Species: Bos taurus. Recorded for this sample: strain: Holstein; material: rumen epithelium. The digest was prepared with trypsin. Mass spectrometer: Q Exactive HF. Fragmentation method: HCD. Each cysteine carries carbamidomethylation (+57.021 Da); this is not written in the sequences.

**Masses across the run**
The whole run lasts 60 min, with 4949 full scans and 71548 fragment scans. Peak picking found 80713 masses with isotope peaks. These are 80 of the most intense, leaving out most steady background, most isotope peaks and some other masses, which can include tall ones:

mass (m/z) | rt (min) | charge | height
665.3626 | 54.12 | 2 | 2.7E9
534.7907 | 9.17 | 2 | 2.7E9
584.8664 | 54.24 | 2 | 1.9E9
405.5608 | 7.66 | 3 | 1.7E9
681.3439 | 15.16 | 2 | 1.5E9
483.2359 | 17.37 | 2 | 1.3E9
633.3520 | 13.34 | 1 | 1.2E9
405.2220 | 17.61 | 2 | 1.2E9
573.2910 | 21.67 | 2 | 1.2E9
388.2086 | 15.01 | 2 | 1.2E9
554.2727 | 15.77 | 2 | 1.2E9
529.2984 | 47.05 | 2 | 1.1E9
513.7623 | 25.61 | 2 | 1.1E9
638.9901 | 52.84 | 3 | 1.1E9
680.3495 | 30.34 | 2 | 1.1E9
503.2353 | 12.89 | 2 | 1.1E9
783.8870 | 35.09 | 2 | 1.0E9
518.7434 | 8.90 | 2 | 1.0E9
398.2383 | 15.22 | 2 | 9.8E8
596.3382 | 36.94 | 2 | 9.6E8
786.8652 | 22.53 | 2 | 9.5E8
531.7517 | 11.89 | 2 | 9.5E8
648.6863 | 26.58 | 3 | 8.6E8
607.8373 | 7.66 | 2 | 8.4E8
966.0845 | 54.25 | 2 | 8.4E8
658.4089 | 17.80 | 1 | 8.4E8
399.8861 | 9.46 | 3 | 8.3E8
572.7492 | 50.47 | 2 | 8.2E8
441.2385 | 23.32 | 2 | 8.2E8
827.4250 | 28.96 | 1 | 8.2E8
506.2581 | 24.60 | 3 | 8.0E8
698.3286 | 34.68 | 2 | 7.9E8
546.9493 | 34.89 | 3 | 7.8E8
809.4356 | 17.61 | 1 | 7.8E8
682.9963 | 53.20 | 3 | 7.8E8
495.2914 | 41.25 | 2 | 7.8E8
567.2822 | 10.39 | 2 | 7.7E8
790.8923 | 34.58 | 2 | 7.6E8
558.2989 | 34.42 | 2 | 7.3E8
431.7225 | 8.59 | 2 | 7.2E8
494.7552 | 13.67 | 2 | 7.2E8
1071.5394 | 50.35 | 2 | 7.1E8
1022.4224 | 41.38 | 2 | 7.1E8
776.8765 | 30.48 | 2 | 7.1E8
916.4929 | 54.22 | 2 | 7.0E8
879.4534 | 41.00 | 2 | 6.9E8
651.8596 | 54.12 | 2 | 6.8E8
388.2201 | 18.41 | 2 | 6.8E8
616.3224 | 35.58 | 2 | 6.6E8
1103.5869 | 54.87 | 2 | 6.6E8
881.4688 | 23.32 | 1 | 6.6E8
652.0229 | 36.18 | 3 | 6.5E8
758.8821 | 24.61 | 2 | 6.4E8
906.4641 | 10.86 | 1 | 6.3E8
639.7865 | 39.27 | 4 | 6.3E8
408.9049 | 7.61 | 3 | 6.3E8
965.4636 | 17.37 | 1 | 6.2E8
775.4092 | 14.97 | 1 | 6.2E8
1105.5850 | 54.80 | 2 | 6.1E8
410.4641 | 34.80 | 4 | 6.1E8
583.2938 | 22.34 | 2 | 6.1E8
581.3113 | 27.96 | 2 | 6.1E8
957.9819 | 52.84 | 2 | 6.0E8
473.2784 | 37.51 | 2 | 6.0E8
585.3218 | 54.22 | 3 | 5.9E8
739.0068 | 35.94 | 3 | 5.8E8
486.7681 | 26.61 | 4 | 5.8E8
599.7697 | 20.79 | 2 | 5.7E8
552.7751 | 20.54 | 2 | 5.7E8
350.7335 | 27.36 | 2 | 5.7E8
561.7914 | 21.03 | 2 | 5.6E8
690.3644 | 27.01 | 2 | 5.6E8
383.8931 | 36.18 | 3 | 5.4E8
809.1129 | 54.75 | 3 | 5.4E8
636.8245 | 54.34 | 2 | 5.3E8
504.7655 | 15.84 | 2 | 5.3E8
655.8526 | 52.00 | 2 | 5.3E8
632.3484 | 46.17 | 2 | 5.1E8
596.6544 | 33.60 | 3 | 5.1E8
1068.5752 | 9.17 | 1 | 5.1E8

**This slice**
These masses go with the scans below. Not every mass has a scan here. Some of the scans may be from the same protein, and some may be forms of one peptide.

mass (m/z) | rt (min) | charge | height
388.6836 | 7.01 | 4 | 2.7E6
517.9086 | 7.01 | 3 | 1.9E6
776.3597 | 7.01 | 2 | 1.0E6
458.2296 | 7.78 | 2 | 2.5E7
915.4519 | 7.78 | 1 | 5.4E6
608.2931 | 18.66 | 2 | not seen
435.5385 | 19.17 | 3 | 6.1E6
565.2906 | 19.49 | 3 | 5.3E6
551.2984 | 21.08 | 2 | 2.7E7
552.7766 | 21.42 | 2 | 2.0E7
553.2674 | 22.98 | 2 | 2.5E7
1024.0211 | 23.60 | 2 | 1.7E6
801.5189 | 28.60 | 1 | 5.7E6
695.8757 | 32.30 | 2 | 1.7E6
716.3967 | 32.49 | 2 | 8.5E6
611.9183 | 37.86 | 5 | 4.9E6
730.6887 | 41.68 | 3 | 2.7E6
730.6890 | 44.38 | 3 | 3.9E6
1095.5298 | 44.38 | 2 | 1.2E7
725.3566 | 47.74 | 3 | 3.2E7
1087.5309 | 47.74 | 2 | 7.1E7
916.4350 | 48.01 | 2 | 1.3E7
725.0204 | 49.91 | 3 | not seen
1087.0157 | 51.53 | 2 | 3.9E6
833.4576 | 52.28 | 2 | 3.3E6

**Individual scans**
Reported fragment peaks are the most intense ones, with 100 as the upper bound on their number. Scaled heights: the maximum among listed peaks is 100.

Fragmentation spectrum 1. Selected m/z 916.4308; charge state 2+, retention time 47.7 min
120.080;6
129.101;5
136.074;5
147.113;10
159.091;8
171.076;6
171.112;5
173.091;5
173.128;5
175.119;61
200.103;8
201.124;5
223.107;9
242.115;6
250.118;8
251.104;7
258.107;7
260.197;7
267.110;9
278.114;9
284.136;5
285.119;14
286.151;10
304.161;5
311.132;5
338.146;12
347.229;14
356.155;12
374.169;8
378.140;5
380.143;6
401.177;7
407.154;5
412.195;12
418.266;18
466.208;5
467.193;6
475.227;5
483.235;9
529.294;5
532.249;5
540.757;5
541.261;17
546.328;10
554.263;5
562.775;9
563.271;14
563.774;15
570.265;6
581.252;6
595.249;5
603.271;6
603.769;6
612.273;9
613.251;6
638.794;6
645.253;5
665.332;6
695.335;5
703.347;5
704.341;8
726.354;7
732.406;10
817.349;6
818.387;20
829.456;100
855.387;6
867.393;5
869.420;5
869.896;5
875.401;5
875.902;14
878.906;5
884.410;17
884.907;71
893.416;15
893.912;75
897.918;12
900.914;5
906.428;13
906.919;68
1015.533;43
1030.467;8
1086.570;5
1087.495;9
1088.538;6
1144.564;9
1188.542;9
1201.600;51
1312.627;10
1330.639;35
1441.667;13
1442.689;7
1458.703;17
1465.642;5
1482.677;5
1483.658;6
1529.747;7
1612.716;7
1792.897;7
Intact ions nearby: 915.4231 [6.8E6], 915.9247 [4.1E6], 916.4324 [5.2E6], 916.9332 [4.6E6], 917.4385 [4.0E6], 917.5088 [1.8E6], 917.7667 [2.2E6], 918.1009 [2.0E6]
Top hit: GGSTAQEGEWPWQASLK
Match confidence: high
From: Transmembrane protease serine (TMPRSS11BNL, A0A3Q1MRJ0)
Matched peaks:
y1-H2O	129.101
y1	147.113
immonium W	159.091
y2	260.197
b4-H2O	285.119
y3	347.229
b5-H2O	356.155
b5	374.169
internal PWQ	412.195
y4	418.266
internal PWQA	483.235
y5-NH3	529.294
y5	546.328
internal PWQAS	570.265
b7-H2O	613.251
y6	732.406
y7	829.456
y8	1015.533
y9	1144.564
y10	1201.600
y11-H2O	1312.627
y11	1330.639
y12-NH3	1441.667
y12	1458.703
y13	1529.747

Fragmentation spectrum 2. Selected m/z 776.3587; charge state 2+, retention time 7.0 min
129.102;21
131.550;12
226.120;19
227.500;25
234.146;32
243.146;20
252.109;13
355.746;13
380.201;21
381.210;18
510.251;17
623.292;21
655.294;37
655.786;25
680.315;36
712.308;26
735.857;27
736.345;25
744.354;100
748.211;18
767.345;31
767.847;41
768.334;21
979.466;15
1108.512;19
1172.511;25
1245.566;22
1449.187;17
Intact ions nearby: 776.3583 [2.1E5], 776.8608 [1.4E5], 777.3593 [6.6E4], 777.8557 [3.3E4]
Top hit: KNHEEEM[Oxidation]KEFSK
Match confidence: high
From: IF rod domain-containing protein (KRT13, A0A3Q1LJB2)
Matched peaks:
y1-H2O	129.102
b2-NH3	226.120
y2	234.146
b2	243.146
b3	380.201
y3	381.210
y4	510.251
y10-CH4SO++	623.292
y10++	655.294
y11-CH4SO++	680.315
y11++	712.308
precursor-CH4SO++	744.354
b6	767.345
precursor-NH3++	767.847
y8-CH4SO	979.466
y9-CH4SO	1108.512
y9	1172.511
y10-CH4SO	1245.566

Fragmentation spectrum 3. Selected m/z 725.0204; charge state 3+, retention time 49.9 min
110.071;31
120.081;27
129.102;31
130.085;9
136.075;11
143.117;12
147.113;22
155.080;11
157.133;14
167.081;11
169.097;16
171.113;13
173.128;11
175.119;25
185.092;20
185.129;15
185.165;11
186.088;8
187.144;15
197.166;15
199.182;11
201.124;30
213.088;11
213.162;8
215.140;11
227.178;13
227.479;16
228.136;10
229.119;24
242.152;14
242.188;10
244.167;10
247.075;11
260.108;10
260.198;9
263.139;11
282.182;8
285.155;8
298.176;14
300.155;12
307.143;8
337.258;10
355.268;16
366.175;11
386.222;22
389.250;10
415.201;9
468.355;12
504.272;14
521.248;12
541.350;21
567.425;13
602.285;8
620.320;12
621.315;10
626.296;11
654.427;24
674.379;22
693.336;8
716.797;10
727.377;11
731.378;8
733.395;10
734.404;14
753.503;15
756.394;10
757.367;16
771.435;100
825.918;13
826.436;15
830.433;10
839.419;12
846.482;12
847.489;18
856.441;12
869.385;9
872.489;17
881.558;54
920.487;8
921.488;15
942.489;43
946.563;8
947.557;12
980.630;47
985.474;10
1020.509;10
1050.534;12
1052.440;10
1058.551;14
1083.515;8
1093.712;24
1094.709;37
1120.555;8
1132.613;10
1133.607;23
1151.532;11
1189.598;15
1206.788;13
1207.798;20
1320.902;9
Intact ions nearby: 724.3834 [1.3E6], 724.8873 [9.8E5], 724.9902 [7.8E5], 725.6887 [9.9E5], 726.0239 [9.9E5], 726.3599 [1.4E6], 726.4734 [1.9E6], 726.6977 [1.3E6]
Top hit: unassigned

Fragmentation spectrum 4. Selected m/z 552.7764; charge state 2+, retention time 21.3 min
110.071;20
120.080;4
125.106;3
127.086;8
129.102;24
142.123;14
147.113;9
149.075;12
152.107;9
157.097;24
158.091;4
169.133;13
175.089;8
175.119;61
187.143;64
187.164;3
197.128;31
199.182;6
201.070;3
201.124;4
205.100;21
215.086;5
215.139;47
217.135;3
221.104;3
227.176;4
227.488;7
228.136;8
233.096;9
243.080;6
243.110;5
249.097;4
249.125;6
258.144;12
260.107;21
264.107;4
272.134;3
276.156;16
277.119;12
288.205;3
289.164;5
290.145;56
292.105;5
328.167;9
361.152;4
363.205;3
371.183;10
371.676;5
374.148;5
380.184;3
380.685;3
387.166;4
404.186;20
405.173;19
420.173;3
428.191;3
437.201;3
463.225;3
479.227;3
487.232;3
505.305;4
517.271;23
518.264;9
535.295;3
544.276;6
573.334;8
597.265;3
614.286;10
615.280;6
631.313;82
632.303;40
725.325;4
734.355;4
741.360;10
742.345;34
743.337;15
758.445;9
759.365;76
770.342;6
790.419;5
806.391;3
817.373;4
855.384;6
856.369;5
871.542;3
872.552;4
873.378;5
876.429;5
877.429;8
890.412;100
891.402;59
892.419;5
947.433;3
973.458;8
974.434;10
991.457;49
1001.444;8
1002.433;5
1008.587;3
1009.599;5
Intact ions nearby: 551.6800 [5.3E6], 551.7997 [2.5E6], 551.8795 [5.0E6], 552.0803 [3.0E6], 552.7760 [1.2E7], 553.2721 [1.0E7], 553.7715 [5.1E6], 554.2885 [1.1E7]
Top hit: LTMQNLNDR
Match confidence: low
Other contenders: ITMQNLNDR (low)
I/L variants: identical fragment masses.
From: IF rod domain-containing protein (KRT13, A0A3Q1LJB2) (or a close relative)
Matched peaks, assuming the first:
y1-NH3	158.091
y1	175.119
a2	187.143
b2-H2O	197.128
internal TM-CO	205.100
b2	215.139
internal TM	233.096
internal QN	243.110
internal MQ	260.107
y2-H2O	272.134
y2	290.145
b3-H2O	328.167
internal TMQ	361.152
y6-H2O++	371.183
y6-NH3++	371.676
internal MQN	374.148
y6++	380.184
y3-NH3	387.166
y3	404.186
y7-NH3++	437.201
y8-H2O++	487.232
y4	517.271
y5-NH3	614.286
y5	631.313
y6-H2O	741.360
y6-NH3	742.345
y6	759.365
y7-NH3	873.378
y7	890.412
y8-H2O	973.458
y8-NH3	974.434
y8	991.457

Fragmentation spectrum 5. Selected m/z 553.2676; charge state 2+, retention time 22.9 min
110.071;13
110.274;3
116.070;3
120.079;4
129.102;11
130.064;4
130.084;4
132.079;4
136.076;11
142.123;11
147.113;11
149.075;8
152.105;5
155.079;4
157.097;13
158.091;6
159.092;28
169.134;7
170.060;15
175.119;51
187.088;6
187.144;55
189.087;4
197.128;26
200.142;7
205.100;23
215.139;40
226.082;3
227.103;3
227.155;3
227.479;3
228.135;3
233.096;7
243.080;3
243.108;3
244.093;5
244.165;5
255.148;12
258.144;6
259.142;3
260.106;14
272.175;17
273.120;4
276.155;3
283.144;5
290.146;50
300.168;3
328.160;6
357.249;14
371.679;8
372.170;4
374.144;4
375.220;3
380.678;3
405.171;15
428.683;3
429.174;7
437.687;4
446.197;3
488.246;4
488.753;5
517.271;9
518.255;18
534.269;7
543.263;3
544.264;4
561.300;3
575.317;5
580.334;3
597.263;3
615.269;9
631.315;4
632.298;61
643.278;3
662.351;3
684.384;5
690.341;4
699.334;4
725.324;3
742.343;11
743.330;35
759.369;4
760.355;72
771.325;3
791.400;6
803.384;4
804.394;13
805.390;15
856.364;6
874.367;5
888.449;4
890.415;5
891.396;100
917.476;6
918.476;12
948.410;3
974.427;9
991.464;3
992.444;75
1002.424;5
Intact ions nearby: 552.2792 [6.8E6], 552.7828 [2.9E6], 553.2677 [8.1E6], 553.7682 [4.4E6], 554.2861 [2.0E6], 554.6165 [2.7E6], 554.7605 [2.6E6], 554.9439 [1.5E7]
Top hit: LTMQNLN[Deamidated]DR
Match confidence: low
Other contenders: ITMQNLN[Deamidated]DR (low)
I/L variants: identical fragment masses.
From: IF rod domain-containing protein (KRT13, A0A3Q1LJB2) (or a close relative)
Matched peaks, assuming the first:
y1-NH3	158.091
y1	175.119
a2	187.144
b2-H2O	197.128
internal TM-CO	205.100
b2	215.139
internal NL	228.135
internal TM	233.096
internal QN	243.108
internal MQ	260.106
y2-NH3	273.120
y2	290.146
y6-H2O++	371.679
y6-NH3++	372.170
y6++	380.678
y3	405.171
y7-NH3++	437.687
y7++	446.197
y4	518.255
precursor-H2O++	544.264
y5-NH3	615.269
y5	632.298
y6-H2O	742.343
y6-NH3	743.330
y6	760.355
y7-NH3	874.367
y7	891.396
y8-H2O	974.427
y8	992.444

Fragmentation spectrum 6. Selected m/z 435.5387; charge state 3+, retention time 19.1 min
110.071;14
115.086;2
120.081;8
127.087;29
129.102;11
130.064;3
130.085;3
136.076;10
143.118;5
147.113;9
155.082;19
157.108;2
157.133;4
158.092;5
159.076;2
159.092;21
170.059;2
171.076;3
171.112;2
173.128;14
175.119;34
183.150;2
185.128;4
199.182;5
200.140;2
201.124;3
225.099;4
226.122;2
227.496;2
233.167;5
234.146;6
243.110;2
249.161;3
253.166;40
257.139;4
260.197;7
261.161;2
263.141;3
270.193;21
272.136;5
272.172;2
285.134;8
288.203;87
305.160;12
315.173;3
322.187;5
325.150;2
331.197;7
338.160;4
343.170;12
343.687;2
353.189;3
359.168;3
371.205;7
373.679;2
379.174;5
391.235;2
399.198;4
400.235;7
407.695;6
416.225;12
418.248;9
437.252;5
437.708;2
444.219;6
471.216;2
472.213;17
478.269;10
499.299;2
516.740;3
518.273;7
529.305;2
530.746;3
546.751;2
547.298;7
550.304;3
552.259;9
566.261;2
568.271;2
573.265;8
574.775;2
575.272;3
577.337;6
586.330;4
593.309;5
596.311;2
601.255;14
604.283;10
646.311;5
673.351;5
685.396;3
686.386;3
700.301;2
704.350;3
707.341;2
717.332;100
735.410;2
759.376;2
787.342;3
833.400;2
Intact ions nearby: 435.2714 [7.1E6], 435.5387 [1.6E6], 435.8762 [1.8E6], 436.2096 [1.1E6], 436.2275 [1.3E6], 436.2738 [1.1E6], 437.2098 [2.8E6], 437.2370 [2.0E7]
Top hit: RDAEEWFHSK
Match confidence: high
From: IF rod domain-containing protein (KRT13, A0A3Q1LJB2)
Matched peaks:
immonium H	110.071
immonium F	120.081
y1-H2O	129.102
y1-NH3	130.085
y1	147.113
immonium W	159.092
y2	234.146
b2	272.136
a3	315.173
b3	343.170
y3-H2O	353.189
y3	371.205
a4	444.219
b4	472.213
y4	518.273
a5	573.265
b5	601.255
y5	704.350
b6	787.342
y6	833.400

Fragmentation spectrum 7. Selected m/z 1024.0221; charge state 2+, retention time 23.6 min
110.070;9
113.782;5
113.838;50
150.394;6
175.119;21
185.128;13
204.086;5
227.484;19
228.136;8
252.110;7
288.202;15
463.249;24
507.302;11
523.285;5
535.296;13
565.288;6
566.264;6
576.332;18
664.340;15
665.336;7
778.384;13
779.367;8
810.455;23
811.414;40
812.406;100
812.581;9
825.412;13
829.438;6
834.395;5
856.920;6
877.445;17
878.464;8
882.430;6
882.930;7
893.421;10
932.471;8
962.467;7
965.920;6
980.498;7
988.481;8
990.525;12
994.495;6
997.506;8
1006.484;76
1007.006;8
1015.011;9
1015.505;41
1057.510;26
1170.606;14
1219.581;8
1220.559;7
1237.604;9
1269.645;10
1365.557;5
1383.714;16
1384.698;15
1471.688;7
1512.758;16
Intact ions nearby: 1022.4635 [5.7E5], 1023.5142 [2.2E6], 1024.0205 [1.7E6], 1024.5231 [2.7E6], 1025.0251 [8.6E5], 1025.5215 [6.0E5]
Top hit: ALVNHENVISCPHLGASTK
Match confidence: high
From: D-3-phosphoglycerate dehydrogenase (PHGDH, Q5EAD2)
Matched peaks:
immonium H	110.070
b2	185.128
internal NH	252.110
y5	463.249
a5	507.302
b5	535.296
y6	576.332
b6	664.340
b7	778.384
y8	810.455
b15-H2O++	812.406
y15++	825.412
b16++	856.920
b8	877.445
y16++	882.430
y16++ iso1	882.930
b9	990.525
precursor-H2O++	1015.011
precursor-NH3++	1015.505
y10	1057.510
y11	1170.606
b11-H2O	1219.581
b11-NH3	1220.559
b11	1237.604
y12	1269.645
y13	1383.714
b13	1471.688
y14	1512.758

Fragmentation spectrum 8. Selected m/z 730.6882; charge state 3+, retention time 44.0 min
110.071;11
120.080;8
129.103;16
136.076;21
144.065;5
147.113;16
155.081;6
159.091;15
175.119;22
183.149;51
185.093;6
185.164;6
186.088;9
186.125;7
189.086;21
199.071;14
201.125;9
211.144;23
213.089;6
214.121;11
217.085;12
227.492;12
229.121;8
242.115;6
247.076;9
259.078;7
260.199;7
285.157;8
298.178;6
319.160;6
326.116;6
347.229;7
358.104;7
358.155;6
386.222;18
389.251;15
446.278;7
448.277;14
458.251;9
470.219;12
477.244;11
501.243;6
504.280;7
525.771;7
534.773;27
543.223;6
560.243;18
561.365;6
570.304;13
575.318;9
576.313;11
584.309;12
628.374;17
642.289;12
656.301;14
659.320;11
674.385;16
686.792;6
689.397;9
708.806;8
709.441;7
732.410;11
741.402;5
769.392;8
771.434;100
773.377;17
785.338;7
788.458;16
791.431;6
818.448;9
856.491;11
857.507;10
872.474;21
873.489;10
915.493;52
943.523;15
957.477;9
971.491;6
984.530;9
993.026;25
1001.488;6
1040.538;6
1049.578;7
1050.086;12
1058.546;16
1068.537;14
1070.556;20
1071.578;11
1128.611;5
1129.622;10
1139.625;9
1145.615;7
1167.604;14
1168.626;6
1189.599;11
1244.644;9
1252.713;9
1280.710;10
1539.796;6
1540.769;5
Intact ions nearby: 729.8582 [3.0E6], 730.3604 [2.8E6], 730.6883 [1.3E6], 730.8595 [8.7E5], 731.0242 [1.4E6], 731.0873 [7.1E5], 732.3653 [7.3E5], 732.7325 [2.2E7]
Top hit: QM[Oxidation]VGQVNVEMDATPGIDLTR
Match confidence: high
From: IF rod domain-containing protein (KRT13, A0A3Q1LJB2)
Matched peaks:
y1	175.119
y3-H2O++	186.125
b2-NH3	259.078
internal VGQ	285.157
y7++	386.222
y3	389.251
y4	504.280
b5-NH3	543.223
b5	560.243
b6-NH3	642.289
b6	659.320
y6	674.385
y7	771.434
y8	872.474
y9	943.523
b9	1001.488
y10-H2O	1040.538
y10	1058.546
y11	1189.599

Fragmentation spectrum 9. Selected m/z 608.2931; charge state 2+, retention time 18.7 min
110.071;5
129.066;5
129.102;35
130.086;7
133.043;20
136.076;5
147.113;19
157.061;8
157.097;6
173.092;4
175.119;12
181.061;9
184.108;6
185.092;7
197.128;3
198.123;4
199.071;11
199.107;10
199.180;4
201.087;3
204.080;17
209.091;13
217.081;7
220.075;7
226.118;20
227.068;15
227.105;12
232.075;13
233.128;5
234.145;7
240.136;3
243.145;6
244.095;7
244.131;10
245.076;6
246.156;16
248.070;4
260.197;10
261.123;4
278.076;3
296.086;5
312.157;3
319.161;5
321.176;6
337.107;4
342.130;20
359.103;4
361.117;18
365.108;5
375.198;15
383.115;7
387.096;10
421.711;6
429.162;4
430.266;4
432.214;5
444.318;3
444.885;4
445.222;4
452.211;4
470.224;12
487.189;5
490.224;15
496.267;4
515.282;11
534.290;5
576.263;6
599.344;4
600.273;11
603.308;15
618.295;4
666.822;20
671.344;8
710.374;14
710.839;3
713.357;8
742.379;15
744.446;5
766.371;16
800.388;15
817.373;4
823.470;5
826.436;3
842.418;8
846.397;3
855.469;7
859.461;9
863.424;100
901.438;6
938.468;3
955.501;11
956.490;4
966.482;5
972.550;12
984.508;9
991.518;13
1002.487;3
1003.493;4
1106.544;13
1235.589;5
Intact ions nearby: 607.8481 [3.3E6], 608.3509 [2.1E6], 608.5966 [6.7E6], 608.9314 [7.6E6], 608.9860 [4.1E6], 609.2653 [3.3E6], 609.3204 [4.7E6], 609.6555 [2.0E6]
Top hit: CAEIAHNVSSK
Match confidence: high
From: Large ribosomal subunit protein eL32 (RPL32, Q3SZQ6)
Matched peaks:
immonium H	110.071
y1-H2O	129.102
y1-NH3	130.086
a1	133.043
y1	147.113
a2	204.080
b2	232.075
y2	234.145
y3	321.176
b3	361.117
y5	534.290
y6	671.344
y7	742.379
y8	855.469
y9	984.508

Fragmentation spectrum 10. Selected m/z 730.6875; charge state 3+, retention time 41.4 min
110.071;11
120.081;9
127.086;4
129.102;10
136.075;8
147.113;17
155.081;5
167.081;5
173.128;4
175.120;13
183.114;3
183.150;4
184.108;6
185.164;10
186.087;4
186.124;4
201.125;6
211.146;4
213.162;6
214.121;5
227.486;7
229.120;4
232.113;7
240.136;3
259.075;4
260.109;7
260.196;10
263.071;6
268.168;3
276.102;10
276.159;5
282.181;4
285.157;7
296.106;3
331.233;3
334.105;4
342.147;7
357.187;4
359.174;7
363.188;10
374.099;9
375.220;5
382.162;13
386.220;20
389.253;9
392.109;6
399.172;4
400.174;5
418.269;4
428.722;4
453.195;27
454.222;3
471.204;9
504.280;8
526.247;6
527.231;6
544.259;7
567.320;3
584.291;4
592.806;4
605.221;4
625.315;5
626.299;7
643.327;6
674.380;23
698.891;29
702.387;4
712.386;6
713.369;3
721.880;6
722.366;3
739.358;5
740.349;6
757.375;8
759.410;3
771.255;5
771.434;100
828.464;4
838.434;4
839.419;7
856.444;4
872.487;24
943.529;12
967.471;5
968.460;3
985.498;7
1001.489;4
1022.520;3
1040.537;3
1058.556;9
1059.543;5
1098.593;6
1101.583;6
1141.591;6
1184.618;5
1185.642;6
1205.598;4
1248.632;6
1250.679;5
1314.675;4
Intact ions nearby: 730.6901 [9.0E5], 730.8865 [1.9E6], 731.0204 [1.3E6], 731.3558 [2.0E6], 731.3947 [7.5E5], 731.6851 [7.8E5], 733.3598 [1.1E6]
Same precursor as scan 8, but 3 min earlier. A modification may sit on another residue here, which would move the fragments between the two sites. Shared peaks include scan 8's y3, y4, y6, y7, y7++, y8, y9 and y10.
Top hit: QMVGQVNVEM[Oxidation]DATPGIDLTR
Match confidence: high
From: IF rod domain-containing protein (KRT13, A0A3Q1LJB2)
Matched peaks:
internal PG-CO	127.086
internal PG	155.081
y1	175.120
internal GQ	186.087
y3-H2O++	186.124
internal VE-CO	201.125
internal VN	214.121
internal VE	229.120
a2	232.113
b2	260.109
internal M[Oxidation]D	263.071
internal PGI	268.168
internal VGQ	285.157
b3-NH3	342.147
b3	359.174
y7++	386.220
y3	389.253
b4-NH3	399.172
y4	504.280
b5-H2O	526.247
b5-NH3	527.231
b5	544.259
b6-H2O	625.315
b6-NH3	626.299
b6	643.327
y6	674.380
b7-H2O	739.358
b7-NH3	740.349
b7	757.375
y7	771.434
b8-H2O	838.434
b8-NH3	839.419
b8	856.444
y8	872.487
y9	943.529
b9-H2O	967.471
b9-NH3	968.460
b9	985.498
y19-H2O++	1022.520
y10-H2O	1040.537
y10	1058.556
y11-CH4SO	1141.591
y11	1205.598
Apparently also in the isolation window: LVM[Oxidation]WRPWISEK (2+, m/z 730.89): y1 147.113, b2 213.162, y2 276.159, y3 363.188, y6 759.410, b8 1098.593, y8 1101.583, y9 1248.632, b10 1314.675

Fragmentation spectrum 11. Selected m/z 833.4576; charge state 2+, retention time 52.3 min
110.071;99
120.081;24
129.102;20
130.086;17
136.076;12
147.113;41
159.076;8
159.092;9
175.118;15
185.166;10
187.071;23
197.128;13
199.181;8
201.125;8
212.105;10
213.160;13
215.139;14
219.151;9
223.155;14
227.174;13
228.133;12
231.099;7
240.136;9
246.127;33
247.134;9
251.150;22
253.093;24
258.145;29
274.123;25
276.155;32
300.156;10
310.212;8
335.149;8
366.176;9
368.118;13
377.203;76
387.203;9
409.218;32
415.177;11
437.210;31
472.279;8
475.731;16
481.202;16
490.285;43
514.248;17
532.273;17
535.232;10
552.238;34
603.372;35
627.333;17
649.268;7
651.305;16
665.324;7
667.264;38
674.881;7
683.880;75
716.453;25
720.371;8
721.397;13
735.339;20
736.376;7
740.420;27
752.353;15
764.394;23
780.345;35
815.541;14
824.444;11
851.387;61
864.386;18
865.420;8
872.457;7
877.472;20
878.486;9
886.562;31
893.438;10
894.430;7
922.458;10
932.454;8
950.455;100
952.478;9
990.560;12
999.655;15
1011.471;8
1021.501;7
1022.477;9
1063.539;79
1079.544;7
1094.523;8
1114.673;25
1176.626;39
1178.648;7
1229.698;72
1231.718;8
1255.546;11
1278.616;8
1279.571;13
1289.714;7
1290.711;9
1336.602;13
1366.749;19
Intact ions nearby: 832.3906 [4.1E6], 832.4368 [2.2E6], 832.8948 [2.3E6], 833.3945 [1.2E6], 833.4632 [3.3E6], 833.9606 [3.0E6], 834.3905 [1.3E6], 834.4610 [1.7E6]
Top hit: GELHDDIAVILLTEK
Match confidence: high
From: Transmembrane protease serine (TMPRSS11BNL, A0A3Q1MRJ0)
Matched peaks:
immonium H	110.071
y1-H2O	129.102
y1-NH3	130.086
y1	147.113
a2	159.076
internal VI-CO	185.166
b2	187.071
internal LT-H2O	197.128
internal IL-CO	199.181
internal VI	213.160
internal LT	215.139
internal LH-CO	223.155
internal IL	227.174
internal TE	231.099
internal LH	251.150
internal HD	253.093
y2-H2O	258.145
y2	276.155
b3	300.156
internal LHD	366.176
internal HDD	368.118
y3	377.203
a4	409.218
b4	437.210
y4-H2O	472.279
b9++	475.731
internal LHDD	481.202
y4	490.285
b10++	532.273
b5	552.238
y5	603.372
b6-H2O	649.268
b6	667.264
y12-H2O++	674.881
y12++	683.880
y6	716.453
y13++	740.420
a7	752.353
b7	780.345
precursor-H2O++	824.444
b8	851.387
y8	886.562
a9	922.458
b9-H2O	932.454
b9	950.455
y9	999.655
b10	1063.539
y10	1114.673
b11	1176.626
y11	1229.698
b12	1289.714
b12 iso1	1290.711
y12	1366.749

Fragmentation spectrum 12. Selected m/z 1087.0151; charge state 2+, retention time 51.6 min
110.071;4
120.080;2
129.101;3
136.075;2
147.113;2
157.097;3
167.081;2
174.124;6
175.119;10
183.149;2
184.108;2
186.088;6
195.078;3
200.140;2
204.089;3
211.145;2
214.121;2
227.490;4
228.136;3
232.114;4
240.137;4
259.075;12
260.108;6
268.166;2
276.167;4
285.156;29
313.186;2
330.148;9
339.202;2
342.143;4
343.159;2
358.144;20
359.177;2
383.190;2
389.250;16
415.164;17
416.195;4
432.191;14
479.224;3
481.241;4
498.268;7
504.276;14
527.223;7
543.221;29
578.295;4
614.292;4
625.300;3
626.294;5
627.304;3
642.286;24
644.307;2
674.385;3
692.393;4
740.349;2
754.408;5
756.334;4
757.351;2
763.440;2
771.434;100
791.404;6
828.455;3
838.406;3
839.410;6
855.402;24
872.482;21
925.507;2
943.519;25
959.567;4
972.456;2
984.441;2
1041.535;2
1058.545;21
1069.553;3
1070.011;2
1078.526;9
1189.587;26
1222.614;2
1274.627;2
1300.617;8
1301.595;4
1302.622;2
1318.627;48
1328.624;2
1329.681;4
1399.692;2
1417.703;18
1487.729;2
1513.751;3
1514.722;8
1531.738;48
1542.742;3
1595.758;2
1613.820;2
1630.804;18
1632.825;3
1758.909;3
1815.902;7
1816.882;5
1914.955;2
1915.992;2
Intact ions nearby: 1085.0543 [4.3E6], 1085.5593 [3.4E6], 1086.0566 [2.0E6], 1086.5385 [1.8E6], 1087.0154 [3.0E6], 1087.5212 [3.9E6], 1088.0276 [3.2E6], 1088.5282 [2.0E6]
Against scan 10, this peptide measures about 17.03 Da lighter. Recurring here: that scan's y1, y3, y4, y6, y7, y8, y9 and y10.
Top hit: [Gln->pyro-Glu]-QM[Oxidation]VGQVNVEMDATPGIDLTR
Match confidence: high
From: IF rod domain-containing protein (KRT13, A0A3Q1LJB2)
Matched peaks:
internal VG-CO	129.101
internal VG	157.097
y1	175.119
internal GQ	186.088
b2-CH4SO	195.078
b2	259.075
internal PGI	268.166
y2	276.167
internal VGQ	285.156
internal VNV	313.186
a3	330.148
internal NVE	343.159
b3	358.144
internal PGID	383.190
y3	389.250
b4	415.164
internal M[Oxidation]VGQ	432.191
b5-CH4SO	479.224
y4	504.276
b5	543.221
b6-CH4SO	578.295
a6	614.292
b6	642.286
y6	674.385
y7-NH3	754.408
b7	756.334
y7	771.434
b8-CH4SO	791.404
b8	855.402
y8	872.482
y9-H2O	925.507
y9	943.519
b9	984.441
y10	1058.545
y11	1189.587
y12-H2O	1300.617
y12-NH3	1301.595
y12	1318.627
y13-H2O	1399.692
y13	1417.703
y14-NH3	1514.722
y14	1531.738
y15	1630.804
y17	1815.902
y18	1914.955

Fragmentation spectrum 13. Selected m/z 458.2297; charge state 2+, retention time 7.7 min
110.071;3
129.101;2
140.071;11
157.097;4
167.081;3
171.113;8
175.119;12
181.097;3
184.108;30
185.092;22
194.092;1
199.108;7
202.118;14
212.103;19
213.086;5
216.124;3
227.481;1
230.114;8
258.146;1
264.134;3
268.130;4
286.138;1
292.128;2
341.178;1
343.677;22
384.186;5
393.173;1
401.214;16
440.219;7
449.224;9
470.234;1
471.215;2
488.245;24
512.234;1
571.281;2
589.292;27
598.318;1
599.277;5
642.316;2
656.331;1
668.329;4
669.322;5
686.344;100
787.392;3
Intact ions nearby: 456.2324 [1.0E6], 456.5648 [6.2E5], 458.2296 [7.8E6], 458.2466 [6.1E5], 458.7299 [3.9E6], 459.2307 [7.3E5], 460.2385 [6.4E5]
Top hit: QTPTSPER
Match confidence: high
From: IF rod domain-containing protein (KRT13, A0A3Q1LJB2)
Matched peaks:
internal SP-CO	157.097
internal SP-H2O	167.081
internal TP-CO	171.113
y1	175.119
internal TP-H2O	181.097
internal SP	185.092
internal TP	199.108
a2	202.118
b2-H2O	212.103
b2-NH3	213.086
b2	230.114
internal PTS-H2O	268.130
internal PTS	286.138
y6++	343.677
y3-NH3	384.186
y3	401.214
precursor-H2O++	449.224
y4-H2O	470.234
y4-NH3	471.215
y4	488.245
internal PTSPE	512.234
y5-H2O	571.281
y5	589.292
y6-H2O	668.329
y6-NH3	669.322
y6	686.344
y7	787.392

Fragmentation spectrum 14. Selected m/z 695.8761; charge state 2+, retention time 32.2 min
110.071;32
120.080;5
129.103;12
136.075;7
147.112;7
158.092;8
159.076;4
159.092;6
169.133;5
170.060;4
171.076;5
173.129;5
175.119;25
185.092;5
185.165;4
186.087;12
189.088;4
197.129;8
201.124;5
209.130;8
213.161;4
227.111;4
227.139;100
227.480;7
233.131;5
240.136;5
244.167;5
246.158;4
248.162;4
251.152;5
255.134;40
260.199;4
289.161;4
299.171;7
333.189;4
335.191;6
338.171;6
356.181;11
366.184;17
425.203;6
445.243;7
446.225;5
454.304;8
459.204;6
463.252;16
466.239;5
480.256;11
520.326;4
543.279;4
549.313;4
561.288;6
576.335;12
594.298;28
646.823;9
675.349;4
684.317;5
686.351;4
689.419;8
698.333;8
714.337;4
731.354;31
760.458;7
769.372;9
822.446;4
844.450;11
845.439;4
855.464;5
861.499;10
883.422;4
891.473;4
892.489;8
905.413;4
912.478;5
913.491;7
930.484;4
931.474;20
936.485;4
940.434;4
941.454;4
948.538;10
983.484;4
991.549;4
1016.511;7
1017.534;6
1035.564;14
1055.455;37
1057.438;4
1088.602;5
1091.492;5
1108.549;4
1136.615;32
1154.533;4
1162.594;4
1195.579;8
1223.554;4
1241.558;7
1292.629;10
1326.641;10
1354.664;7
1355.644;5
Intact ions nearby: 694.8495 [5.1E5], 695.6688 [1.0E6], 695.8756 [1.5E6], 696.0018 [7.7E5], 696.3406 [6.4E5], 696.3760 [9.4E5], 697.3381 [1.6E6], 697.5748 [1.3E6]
Top hit: [Delta:H(2)C(2)]-EVTSSTALIQTSK
Match confidence: fairly high
From: IF rod domain-containing protein (KRT13, A0A3Q1LJB2)
Matched peaks:
y1-H2O	129.103
y1	147.112
a2	227.139
b2	255.134
y3	335.191
b3-H2O	338.171
b3	356.181
b4-H2O	425.203
y4-H2O	445.243
y4-NH3	446.225
y4	463.252
y5	576.335
b7-H2O	684.317
y6	689.419
y7	760.458
y8	861.499
y9	948.538
y10	1035.564
y11	1136.615

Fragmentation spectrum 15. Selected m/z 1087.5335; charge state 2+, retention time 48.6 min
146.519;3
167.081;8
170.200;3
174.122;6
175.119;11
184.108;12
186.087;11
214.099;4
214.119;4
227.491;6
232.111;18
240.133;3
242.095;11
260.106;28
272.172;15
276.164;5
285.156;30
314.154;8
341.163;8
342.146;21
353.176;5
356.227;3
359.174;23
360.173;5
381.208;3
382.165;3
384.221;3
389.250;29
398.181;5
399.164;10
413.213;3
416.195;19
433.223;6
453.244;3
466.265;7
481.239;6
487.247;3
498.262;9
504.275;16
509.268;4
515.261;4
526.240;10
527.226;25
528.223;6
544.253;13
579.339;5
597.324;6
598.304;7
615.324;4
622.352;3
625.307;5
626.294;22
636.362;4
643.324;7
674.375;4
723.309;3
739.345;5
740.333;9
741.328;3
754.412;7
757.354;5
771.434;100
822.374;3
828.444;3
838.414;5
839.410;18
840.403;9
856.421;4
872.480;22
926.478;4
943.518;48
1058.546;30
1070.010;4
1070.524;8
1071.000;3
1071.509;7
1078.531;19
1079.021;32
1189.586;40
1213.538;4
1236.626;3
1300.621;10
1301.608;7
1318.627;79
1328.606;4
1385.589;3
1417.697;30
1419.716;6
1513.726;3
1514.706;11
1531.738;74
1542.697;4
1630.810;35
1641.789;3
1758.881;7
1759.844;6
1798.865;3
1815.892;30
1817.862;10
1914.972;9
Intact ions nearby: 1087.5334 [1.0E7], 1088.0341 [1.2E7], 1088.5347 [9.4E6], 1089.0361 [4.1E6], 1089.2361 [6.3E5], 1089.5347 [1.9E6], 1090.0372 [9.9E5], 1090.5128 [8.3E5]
Compared with scan 10, this peptide measures about 15.99 Da lighter. Recurring here: that scan's y1, y3, y4, y6, y7, y8, y9 and y10. Shifted by that mass: that scan's y11 to 1189.586.
Top hit: QMVGQVNVEMDATPGIDLTR
Match confidence: high
From: IF rod domain-containing protein (KRT13, A0A3Q1LJB2)
Matched peaks:
y1	175.119
internal GQ	186.087
internal VN	214.119
a2	232.111
b2-H2O	242.095
b2	260.106
y2	276.164
internal VGQ	285.156
b3-H2O	341.163
b3-NH3	342.146
b3	359.174
internal VGQV	384.221
y3	389.250
b4-H2O	398.181
b4-NH3	399.164
b4	416.195
y4-NH3	487.247
y4	504.275
b5-H2O	526.240
b5-NH3	527.226
b5	544.253
internal PGIDLT	597.324
a6	615.324
b6-H2O	625.307
b6-NH3	626.294
b6	643.324
y6	674.375
b7-H2O	739.345
b7-NH3	740.333
y7-NH3	754.412
b7	757.354
y7	771.434
b8-H2O	838.414
b8-NH3	839.410
y8	872.480
y9	943.518
y10	1058.546
precursor-H2O++	1078.531
precursor-NH3++	1079.021
y11	1189.586
b11-H2O	1213.538
y12-H2O	1300.621
y12-NH3	1301.608
y12	1318.627
y13	1417.697
y14-H2O	1513.726
y14-NH3	1514.706
y14	1531.738
y15	1630.810
y16	1758.881
y17-NH3	1798.865
y17	1815.892
y18	1914.972

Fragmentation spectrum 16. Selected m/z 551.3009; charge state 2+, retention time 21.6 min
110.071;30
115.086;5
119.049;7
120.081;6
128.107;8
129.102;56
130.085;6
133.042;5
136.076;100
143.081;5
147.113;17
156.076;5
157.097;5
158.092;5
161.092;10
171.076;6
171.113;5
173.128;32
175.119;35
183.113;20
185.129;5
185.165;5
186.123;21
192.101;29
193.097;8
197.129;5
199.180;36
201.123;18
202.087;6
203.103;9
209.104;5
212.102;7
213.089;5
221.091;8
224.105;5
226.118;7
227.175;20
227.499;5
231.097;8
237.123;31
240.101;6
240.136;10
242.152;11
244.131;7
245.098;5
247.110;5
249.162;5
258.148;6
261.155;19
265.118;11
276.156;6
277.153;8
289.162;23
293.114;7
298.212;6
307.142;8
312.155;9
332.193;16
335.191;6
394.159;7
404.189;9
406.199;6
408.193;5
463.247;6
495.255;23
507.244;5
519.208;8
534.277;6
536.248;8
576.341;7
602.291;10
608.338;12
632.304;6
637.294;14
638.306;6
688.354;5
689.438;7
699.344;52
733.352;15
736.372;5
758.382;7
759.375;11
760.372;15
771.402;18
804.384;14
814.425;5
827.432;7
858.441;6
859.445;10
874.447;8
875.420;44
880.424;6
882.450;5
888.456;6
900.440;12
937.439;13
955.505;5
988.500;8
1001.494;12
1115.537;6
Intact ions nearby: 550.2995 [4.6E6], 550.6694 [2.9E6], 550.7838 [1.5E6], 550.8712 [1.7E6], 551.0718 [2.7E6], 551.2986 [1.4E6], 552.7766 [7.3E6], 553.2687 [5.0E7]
Top hit: ILAATIDN[Deamidated]NR
Match confidence: medium
Other contenders: ILAATIDNN[Deamidated]R (very low)
The site of the modification is ambiguous.
From: IF rod domain-containing protein (KRT13, A0A3Q1LJB2)
Matched peaks, assuming the first:
y1-NH3	158.092
y1	175.119
a2	199.180
b2	227.175
y2	289.162
b3	298.212
y3	404.189
y5	632.304
y6	733.352
y7	804.384
y8	875.420
y9	988.500

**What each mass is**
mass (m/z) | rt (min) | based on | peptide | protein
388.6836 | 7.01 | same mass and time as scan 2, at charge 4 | KNHEEEM[Oxidation]KEFSK | KRT13
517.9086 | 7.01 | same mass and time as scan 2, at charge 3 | KNHEEEM[Oxidation]KEFSK | KRT13
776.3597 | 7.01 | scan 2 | KNHEEEM[Oxidation]KEFSK | KRT13
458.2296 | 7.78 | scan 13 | QTPTSPER | KRT13
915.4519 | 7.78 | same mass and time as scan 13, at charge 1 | QTPTSPER | KRT13
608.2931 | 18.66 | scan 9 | CAEIAHNVSSK | RPL32
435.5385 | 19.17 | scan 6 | RDAEEWFHSK | KRT13
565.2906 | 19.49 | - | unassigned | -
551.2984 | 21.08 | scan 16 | ILAATIDN[Deamidated]NR (site uncertain) | KRT13
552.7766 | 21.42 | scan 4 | LTMQNLNDR (I or L uncertain) | KRT13 (or a close relative)
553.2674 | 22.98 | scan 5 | LTMQNLN[Deamidated]DR (I or L uncertain) | KRT13 (or a close relative)
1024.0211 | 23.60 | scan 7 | ALVNHENVISCPHLGASTK | PHGDH
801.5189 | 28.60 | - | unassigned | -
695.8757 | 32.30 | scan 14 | [Delta:H(2)C(2)]-EVTSSTALIQTSK | KRT13
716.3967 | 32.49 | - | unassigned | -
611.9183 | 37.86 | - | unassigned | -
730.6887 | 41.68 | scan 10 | QMVGQVNVEM[Oxidation]DATPGIDLTR | KRT13
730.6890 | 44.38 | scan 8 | QM[Oxidation]VGQVNVEMDATPGIDLTR | KRT13
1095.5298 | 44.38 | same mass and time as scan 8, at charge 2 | QM[Oxidation]VGQVNVEMDATPGIDLTR | KRT13
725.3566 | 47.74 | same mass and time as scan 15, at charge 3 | QMVGQVNVEMDATPGIDLTR | KRT13
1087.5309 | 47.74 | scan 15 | QMVGQVNVEMDATPGIDLTR | KRT13
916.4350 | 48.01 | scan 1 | GGSTAQEGEWPWQASLK | TMPRSS11BNL
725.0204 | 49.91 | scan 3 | unassigned | -
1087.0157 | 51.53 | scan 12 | [Gln->pyro-Glu]-QM[Oxidation]VGQVNVEMDATPGIDLTR | KRT13
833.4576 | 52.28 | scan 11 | GELHDDIAVILLTEK | TMPRSS11BNL

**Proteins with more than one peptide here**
- Scans 1 and 11: 2 peptides of Transmembrane protease serine (TMPRSS11BNL, A0A3Q1MRJ0). These scans cover residues 187-203 and 265-279 of its 416 residues.
- Scans 2, 4, 5, 6, 8, 10, 12, 13, 14, 15 and 16: 7 peptides of IF rod domain-containing protein (KRT13, A0A3Q1LJB2). These scans cover residues 102-110, 139-146, 162-171, 237-268, 286-295 and 302-314 of its 415 residues. 1 of the peptides could also come from a close relative.